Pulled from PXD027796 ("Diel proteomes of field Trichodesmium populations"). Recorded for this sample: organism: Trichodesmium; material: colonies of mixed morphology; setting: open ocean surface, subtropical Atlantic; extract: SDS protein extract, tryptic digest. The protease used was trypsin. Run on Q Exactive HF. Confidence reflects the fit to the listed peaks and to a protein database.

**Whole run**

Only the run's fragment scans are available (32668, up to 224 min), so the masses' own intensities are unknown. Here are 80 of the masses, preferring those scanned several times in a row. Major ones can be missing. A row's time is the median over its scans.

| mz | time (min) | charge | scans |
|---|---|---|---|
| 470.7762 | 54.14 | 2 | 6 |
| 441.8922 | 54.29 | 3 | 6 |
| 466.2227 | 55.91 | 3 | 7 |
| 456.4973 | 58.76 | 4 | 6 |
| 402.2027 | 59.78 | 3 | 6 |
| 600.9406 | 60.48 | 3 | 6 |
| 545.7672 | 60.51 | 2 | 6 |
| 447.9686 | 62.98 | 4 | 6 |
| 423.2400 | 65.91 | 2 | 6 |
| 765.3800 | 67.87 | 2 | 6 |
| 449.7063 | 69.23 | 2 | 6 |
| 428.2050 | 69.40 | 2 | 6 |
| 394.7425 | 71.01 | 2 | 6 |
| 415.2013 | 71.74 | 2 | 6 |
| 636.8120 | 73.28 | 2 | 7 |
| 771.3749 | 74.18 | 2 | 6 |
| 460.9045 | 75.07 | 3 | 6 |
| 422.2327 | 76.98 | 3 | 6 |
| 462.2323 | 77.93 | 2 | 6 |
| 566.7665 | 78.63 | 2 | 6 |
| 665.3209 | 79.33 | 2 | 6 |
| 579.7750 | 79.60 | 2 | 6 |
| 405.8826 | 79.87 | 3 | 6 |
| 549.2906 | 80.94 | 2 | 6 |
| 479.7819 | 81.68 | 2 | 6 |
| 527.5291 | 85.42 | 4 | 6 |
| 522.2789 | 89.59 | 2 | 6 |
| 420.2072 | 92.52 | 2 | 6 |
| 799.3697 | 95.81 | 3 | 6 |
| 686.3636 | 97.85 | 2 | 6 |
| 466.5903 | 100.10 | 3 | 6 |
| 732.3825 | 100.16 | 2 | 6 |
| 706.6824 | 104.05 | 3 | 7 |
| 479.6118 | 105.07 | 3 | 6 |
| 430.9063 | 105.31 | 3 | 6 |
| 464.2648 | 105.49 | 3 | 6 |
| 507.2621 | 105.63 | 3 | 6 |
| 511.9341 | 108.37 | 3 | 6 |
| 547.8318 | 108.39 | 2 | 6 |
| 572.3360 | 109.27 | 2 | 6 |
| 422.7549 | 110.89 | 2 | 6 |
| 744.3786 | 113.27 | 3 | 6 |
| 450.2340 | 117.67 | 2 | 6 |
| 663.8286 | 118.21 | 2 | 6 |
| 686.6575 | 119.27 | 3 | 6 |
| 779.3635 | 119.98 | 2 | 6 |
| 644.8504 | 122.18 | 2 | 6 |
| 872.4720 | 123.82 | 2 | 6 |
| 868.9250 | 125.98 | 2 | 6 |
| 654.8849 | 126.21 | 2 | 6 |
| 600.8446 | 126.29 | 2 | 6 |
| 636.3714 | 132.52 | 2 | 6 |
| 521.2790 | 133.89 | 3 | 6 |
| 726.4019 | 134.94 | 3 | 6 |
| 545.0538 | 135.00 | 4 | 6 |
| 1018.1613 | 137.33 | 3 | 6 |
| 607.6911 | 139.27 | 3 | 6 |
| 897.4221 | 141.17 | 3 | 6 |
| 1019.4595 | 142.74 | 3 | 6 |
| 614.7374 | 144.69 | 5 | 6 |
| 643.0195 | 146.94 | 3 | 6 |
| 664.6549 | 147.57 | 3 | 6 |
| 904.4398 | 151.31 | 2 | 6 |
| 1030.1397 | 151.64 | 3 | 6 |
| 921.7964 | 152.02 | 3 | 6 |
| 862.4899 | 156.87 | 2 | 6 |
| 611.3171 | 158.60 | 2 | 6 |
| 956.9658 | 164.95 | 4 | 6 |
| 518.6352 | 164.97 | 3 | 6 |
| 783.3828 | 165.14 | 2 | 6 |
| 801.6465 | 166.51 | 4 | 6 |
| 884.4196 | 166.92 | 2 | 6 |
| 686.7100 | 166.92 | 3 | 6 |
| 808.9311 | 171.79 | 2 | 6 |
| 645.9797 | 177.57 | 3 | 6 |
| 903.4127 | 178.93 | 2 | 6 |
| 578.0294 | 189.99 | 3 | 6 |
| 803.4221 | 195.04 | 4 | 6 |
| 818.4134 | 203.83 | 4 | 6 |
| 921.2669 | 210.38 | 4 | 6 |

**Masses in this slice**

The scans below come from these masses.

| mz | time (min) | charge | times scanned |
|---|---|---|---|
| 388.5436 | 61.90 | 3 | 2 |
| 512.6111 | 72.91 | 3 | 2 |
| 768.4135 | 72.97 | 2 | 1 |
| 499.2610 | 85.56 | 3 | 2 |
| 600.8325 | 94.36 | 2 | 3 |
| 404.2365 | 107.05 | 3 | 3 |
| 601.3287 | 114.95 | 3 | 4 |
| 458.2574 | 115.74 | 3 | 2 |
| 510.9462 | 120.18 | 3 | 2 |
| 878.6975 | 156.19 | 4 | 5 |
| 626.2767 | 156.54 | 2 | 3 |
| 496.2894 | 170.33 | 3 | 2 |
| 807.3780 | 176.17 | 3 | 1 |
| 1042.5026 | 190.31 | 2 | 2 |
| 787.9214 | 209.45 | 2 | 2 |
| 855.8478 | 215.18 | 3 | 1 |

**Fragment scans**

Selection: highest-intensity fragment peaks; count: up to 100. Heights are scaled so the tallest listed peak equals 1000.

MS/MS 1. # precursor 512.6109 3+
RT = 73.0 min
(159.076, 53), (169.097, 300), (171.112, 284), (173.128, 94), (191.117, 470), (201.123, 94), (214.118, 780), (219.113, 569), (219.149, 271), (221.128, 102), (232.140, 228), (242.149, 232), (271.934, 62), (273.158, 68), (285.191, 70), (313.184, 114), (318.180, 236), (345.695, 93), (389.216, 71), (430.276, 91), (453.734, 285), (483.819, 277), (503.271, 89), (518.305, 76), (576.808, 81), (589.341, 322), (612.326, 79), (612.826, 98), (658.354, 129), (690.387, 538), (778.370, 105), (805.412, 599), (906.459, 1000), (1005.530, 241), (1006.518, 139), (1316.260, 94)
Candidate sequences:
- AAAVAFVTN[Deamidated]TASQRK: very strong, 99%
Assignments: 159.076 = int AS, 171.112 = int AV, 173.128 = int VT-CO, 191.117 = int AF-CO, 201.123 = int VT, 214.118 = b3, 219.113 = int AF, 242.149 = int AAV, 285.191 = a4, 313.184 = b4, 318.180 = int VAF, 345.695 = y6++, 389.216 = int AVAF, 453.734 = y8++, 503.271 = y9++, 518.305 = y4, 576.808 = y10++, 589.341 = y5, 612.326 = y11++, 612.826 = y11++ isotope, 690.387 = y6, 805.412 = y7, 906.459 = y8, 1005.530 = y9

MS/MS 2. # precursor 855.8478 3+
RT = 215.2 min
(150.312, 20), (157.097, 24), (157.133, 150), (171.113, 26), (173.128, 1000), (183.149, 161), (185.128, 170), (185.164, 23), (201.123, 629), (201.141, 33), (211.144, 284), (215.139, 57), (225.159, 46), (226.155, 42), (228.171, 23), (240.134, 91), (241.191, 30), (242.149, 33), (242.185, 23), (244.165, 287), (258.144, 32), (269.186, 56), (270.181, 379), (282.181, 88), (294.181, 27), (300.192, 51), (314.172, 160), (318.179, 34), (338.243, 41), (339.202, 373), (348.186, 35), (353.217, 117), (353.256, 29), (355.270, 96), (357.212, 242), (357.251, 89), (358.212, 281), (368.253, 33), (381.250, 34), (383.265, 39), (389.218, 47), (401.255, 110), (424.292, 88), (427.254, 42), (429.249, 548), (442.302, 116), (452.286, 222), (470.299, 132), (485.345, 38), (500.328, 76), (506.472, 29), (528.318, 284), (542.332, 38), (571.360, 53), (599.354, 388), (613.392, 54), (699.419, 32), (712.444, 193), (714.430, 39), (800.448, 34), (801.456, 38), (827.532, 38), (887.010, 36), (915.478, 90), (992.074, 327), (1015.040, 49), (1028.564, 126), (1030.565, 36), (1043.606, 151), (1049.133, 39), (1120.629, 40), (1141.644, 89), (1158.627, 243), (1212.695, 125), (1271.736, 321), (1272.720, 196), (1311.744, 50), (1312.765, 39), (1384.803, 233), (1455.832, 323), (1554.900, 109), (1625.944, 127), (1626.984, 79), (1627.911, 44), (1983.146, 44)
Candidate sequences:
- SIVGLIPLFAVAIIDSETLQKLPK: very strong, 99%
Assignments: 157.097 = int VG, 157.133 = int AI-CO, 171.113 = int GL, 173.128 = a2, 183.149 = int IP-CO, 185.128 = int AI, 201.123 = b2, 211.144 = int IP, 215.139 = int TL, 226.155 = y2-H2O, 242.149 = int LQ, 242.185 = int KL, 244.165 = y2, 270.181 = int IVG, 282.181 = b3-H2O, 300.192 = b3, 318.179 = int FAV, 339.202 = b4-H2O, 357.212 = b4, 357.251 = y3, 358.212 = int PLF, 381.250 = int GLIP, 383.265 = int IVGL, 389.218 = int FAVA, 429.249 = int PLFA, 442.302 = a5, 452.286 = b5-H2O, 470.299 = b5, 485.345 = y4, 528.318 = int PLFAV, 599.354 = int PLFAVA, 613.392 = y5, 827.532 = y7, 887.010 = y16++, 992.074 = y18++, 1043.606 = y9, 1158.627 = y10, 1271.736 = y11, 1384.803 = y12, 1455.832 = y13, 1554.900 = y14, 1625.944 = y15, 1983.146 = y18

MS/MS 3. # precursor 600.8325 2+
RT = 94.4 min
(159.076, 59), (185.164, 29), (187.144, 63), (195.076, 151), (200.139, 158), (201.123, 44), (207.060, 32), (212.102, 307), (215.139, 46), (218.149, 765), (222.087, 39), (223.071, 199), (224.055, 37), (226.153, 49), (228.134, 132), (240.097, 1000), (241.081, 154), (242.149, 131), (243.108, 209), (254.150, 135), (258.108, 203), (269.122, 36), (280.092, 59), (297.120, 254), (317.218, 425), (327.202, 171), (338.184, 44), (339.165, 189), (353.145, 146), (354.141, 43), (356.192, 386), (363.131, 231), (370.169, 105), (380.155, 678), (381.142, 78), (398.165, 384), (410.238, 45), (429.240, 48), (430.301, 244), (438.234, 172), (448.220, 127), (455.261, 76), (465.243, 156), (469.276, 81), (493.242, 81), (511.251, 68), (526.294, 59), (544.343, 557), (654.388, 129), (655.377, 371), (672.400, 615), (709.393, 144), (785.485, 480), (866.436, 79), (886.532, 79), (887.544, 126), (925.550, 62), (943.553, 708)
Candidate sequences:
- EQGTLQNLVAK: very strong, 99%
Assignments: 159.076 = int GT, 187.144 = int TL-CO, 200.139 = y2-H2O, 201.123 = y2-NH3, 215.139 = int TL, 218.149 = y2, 228.134 = int NL, 240.097 = b2-H2O, 241.081 = b2-NH3, 242.149 = int LQ, 243.108 = int QN, 258.108 = b2, 297.120 = b3-H2O, 317.218 = y3, 327.202 = int NLV, 356.192 = int LQN, 398.165 = b4-H2O, 430.301 = y4, 455.261 = int QNLV, 469.276 = int LQNL, 511.251 = b5-H2O, 544.343 = y5, 655.377 = y6-NH3, 672.400 = y6, 785.485 = y7, 866.436 = b8-H2O, 886.532 = y8, 925.550 = y9-H2O, 943.553 = y9

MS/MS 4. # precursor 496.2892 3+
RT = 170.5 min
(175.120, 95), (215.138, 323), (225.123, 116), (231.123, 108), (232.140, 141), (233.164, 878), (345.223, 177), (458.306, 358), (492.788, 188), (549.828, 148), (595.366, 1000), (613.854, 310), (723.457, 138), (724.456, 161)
Candidate sequences:
- FIELNFKHLLGR: very strong, 99%
Assignments: 175.120 = y1, 232.140 = y2, 233.164 = a2, 345.223 = y3, 458.306 = y4, 492.788 = y8++, 595.366 = y5, 613.854 = y10++, 723.457 = y6

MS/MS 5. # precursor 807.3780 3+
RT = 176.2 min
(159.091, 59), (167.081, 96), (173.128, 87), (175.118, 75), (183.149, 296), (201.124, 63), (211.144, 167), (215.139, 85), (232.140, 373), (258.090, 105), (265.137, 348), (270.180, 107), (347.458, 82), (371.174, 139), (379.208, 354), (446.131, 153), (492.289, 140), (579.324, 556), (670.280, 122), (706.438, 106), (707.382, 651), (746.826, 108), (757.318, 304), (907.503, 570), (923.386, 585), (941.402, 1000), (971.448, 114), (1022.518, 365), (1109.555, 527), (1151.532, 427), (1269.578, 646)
Candidate sequences: none found

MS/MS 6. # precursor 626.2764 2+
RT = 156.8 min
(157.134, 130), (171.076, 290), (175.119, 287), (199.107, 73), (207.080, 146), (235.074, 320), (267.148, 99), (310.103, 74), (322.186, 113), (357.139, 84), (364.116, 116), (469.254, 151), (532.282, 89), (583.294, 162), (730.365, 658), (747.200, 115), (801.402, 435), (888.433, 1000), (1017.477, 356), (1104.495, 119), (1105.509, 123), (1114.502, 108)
Candidate sequences: none found

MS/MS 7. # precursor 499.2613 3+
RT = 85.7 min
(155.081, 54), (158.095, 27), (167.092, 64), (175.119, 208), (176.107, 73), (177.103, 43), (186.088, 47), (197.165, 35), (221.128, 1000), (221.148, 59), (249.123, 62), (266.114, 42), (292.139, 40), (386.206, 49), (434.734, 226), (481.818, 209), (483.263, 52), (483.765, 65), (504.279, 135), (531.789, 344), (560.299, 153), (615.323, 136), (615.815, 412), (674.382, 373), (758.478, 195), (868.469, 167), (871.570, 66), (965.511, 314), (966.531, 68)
Candidate sequences:
- TFQGPPH[Carbamidomethyl]GITVER: moderate, 75%
Assignments: 155.081 = int GP, 158.095 = y1-NH3, 175.119 = y1, 186.088 = int QG, 221.128 = a2, 249.123 = b2, 292.139 = int PH[Carbamidomethyl], 386.206 = y3-NH3, 434.734 = y7++, 483.263 = y8++, 504.279 = y4, 531.789 = y9++, 560.299 = y10++, 615.323 = y11-H2O++, 615.815 = y11-NH3++, 674.382 = y6, 868.469 = y7, 965.511 = y8

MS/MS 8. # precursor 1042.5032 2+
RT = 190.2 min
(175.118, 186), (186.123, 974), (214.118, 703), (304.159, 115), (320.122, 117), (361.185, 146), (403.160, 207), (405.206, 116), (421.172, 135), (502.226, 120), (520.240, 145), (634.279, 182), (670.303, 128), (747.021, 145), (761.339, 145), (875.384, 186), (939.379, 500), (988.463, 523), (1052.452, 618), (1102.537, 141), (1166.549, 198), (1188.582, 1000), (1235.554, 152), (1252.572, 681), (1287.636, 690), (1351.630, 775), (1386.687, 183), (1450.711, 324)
Candidate sequences:
- NVFGDTVVSIVSGMSE[Carbamidomethyl]TER: weak, 40%
- NVFGDTVVSIVSGM[Carbamidomethyl]SETER: very weak, 30%
These differ only in where the modification sits.
Assignments, assuming the first: 175.118 = y1, 186.123 = a2, 214.118 = b2, 304.159 = y2, 320.122 = int FGD, 361.185 = b3, 405.206 = y3, 421.172 = int FGDT, 634.279 = b6, 1052.452 = y9, 1235.554 = y11-NH3, 1252.572 = y11, 1351.630 = y12, 1450.711 = y13

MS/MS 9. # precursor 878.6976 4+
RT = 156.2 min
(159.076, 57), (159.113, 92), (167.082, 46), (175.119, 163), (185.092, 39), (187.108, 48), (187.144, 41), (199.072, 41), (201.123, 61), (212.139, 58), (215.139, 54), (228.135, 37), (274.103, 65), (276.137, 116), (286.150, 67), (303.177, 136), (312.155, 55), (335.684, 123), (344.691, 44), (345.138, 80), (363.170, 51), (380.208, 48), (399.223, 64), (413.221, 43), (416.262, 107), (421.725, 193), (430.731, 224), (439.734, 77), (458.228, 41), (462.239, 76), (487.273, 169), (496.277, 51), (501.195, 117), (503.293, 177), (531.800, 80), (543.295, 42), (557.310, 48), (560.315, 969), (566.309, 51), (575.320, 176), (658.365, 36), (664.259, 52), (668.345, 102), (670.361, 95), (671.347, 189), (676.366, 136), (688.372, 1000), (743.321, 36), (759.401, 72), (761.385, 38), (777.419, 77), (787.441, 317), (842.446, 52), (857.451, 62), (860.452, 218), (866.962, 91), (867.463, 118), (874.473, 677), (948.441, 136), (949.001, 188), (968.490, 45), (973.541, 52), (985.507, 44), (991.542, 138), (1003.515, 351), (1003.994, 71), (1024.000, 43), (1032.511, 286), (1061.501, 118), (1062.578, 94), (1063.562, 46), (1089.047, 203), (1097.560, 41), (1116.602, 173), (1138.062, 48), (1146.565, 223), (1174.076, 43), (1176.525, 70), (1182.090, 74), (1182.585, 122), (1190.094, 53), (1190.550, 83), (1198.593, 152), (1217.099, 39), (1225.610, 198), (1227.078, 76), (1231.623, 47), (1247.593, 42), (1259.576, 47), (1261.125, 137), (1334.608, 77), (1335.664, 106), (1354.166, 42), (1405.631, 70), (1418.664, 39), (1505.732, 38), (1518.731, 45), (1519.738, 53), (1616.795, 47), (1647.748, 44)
Candidate sequences:
- [Carbamidomethyl]-MKSVLTTTIASADLGGRYPSSSDLESVQGSLQR: very weak, 15%
- MKSVLTTTIASAD[Carbamidomethyl]LGGRYPSSSDLESVQGSLQR: very weak, 10%
- MK[Carbamidomethyl]SVLTTTIASADLGGRYPSSSDLESVQGSLQR: very weak, 5%
These differ only in where the modification sits.
Assignments, assuming the first: 159.076 = int AS, 159.113 = int SV-CO, 167.082 = int PS-H2O, 175.119 = y1, 185.092 = int PS, 187.108 = int SV, 187.144 = int LT-CO, 201.123 = int SL, 215.139 = int LT, 228.135 = int VQ, 274.103 = int SAD, 286.150 = y2-NH3, 303.177 = y2, 335.684 = y6-H2O++, 344.691 = y6++, 345.138 = int ASAD, 416.262 = y3, 503.293 = y4, 560.315 = y5, 670.361 = y6-H2O, 671.347 = y6-NH3, 688.372 = y6, 787.441 = y7, 857.451 = y8-NH3, 874.473 = y8, 985.507 = y9-H2O, 1003.515 = y9, 1089.047 = b21-NH3++, 1097.560 = b21++, 1116.602 = y10, 1198.593 = b23++, 1231.623 = y11, 1354.166 = b26-H2O++

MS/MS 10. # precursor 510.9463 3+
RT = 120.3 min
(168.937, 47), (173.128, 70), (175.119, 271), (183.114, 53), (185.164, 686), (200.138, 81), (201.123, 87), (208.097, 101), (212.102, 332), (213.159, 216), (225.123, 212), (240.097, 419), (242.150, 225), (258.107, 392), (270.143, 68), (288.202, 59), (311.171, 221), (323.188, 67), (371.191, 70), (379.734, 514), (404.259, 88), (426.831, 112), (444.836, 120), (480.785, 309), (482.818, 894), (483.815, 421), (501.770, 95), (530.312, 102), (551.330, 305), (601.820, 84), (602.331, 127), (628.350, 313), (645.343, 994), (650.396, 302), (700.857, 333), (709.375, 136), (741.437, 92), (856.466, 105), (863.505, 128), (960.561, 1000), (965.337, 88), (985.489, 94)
Candidate sequences:
- IQSSLEDISNRLR: very strong, 99%
Assignments: 175.119 = y1, 225.123 = b2-NH3, 242.150 = b2, 288.202 = y2, 311.171 = b3-H2O, 323.188 = y5++, 379.734 = y6++, 501.770 = y8++, 601.820 = y10++, 628.350 = y5-NH3, 645.343 = y11++, 700.857 = y12-NH3++, 709.375 = y12++, 741.437 = y6-NH3, 856.466 = y7-NH3

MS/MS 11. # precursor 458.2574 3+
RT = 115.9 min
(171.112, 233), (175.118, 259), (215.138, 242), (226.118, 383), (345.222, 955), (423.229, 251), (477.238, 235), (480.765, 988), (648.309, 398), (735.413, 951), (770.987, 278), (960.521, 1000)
Candidate sequences:
- LGIEPQFKDGLR: strong, 90%
Assignments: 171.112 = b2, 175.118 = y1, 226.118 = int PQ, 345.222 = y3, 423.229 = y7-H2O++, 480.765 = y8++, 735.413 = y6, 960.521 = y8

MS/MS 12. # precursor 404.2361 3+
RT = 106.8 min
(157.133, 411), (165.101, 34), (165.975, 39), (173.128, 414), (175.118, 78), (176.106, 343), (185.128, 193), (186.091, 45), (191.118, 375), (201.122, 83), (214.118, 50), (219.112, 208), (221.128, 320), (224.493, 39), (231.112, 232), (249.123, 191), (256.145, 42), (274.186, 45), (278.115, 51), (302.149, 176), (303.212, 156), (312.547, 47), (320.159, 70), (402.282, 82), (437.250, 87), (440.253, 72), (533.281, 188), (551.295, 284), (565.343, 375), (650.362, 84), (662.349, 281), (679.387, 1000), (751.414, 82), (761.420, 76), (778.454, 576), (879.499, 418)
Candidate sequences:
- LAFTVNYVRK: very strong, 99%
Assignments: 157.133 = a2, 173.128 = int TV-CO, 185.128 = b2, 191.118 = int AF-CO, 201.122 = int TV, 214.118 = int VN, 219.112 = int AF, 221.128 = int FT-CO, 231.112 = int FT-H2O, 249.123 = int FT, 302.149 = int AFT-H2O, 303.212 = y2, 320.159 = int AFT, 402.282 = y3, 440.253 = y7++, 533.281 = int NYVR, 565.343 = y4, 679.387 = y5, 761.420 = y6-NH3, 778.454 = y6, 879.499 = y7

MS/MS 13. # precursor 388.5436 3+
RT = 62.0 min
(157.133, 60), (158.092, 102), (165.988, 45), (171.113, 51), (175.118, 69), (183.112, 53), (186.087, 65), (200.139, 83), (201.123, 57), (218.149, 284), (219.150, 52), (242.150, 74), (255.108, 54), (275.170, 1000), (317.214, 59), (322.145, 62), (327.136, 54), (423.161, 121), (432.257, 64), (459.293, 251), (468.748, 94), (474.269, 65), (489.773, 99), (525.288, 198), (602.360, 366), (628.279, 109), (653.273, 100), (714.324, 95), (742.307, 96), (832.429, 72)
Candidate sequences:
- NADRFTAIGAK: very strong, 98%
Assignments: 158.092 = a2, 171.113 = int IG, 186.087 = b2, 200.139 = y2-H2O, 201.123 = y2-NH3, 218.149 = y2, 242.150 = int AIG, 275.170 = y3, 432.257 = y8++, 459.293 = y5, 489.773 = y9++, 525.288 = y10++

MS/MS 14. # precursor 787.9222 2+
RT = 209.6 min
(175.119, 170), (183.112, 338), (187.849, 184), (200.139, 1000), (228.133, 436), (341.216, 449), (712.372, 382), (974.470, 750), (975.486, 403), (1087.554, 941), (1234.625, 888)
Candidate sequences:
- NLLFLFDQYVFR: very strong, 99%
Assignments: 175.119 = y1, 200.139 = a2, 228.133 = b2, 341.216 = b3, 712.372 = y5, 974.470 = y7, 1087.554 = y8, 1234.625 = y9

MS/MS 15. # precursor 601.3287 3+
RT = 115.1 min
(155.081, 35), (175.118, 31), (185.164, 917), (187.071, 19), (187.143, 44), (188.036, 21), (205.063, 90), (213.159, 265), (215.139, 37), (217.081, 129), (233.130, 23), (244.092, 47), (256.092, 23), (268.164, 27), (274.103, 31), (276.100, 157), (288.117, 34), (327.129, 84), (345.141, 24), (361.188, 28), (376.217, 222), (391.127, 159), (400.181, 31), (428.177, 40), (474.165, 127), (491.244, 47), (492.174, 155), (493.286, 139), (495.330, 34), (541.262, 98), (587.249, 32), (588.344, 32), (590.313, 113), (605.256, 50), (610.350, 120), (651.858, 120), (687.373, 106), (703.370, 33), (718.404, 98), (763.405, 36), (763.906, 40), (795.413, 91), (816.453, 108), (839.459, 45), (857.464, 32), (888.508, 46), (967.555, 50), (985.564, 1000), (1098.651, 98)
Candidate sequences:
- VITDAGM[Oxidation]IPGIKVDTGAK: very strong, 99%
Assignments: 155.081 = int PG, 185.164 = a2, 187.071 = int DA, 187.143 = int IT-CO, 205.063 = int GM[Oxidation], 213.159 = b2, 215.139 = int IT, 217.081 = int TD, 244.092 = int DAG, 256.092 = int DTG-H2O, 268.164 = int IPG, 274.103 = int DTG, 276.100 = int AGM[Oxidation], 288.117 = int TDA, 345.141 = int TDAG, 376.217 = y4, 391.127 = int DAGM[Oxidation], 491.244 = y5, 493.286 = y10++, 495.330 = int PGIKV, 590.313 = y6, 610.350 = int PGIKVD, 651.858 = y13++, 687.373 = y14++, 718.404 = y7, 795.413 = y16++, 888.508 = y9, 967.555 = y10-H2O, 985.564 = y10, 1098.651 = y11

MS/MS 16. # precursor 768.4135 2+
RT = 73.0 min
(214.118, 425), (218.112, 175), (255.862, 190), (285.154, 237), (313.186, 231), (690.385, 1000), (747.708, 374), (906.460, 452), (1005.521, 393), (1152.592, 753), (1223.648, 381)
The same neutral mass as scan 1, in a different charge state and at about the same time. Shared peaks include scan 1's b3, b4, y6, y8 and y9.
Candidate sequences:
- AAAVAFVTN[Deamidated]TASQRK: strong, 90%
Assignments: 214.118 = b3, 313.186 = b4, 690.385 = y6, 906.460 = y8, 1005.521 = y9, 1152.592 = y10, 1223.648 = y11

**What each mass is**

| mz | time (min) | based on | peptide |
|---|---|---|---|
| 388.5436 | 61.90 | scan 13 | NADRFTAIGAK |
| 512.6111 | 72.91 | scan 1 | AAAVAFVTN[Deamidated]TASQRK |
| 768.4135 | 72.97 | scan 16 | AAAVAFVTN[Deamidated]TASQRK |
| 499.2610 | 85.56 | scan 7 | TFQGPPH[Carbamidomethyl]GITVER (uncertain) |
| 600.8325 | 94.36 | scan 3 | EQGTLQNLVAK |
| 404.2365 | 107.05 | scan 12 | LAFTVNYVRK |
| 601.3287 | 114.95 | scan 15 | VITDAGM[Oxidation]IPGIKVDTGAK |
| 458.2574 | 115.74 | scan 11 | LGIEPQFKDGLR |
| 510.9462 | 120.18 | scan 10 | IQSSLEDISNRLR |
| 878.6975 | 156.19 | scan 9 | [Carbamidomethyl]-MKSVLTTTIASADLGGRYPSSSDLESVQGSLQR (only a guess) |
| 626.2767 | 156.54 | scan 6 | unknown |
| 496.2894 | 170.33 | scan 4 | FIELNFKHLLGR |
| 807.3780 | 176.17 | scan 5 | unknown |
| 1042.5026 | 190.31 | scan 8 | NVFGDTVVSIVSGMSE[Carbamidomethyl]TER (only a guess) |
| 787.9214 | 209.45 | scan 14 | NLLFLFDQYVFR |
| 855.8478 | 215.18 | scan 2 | SIVGLIPLFAVAIIDSETLQKLPK |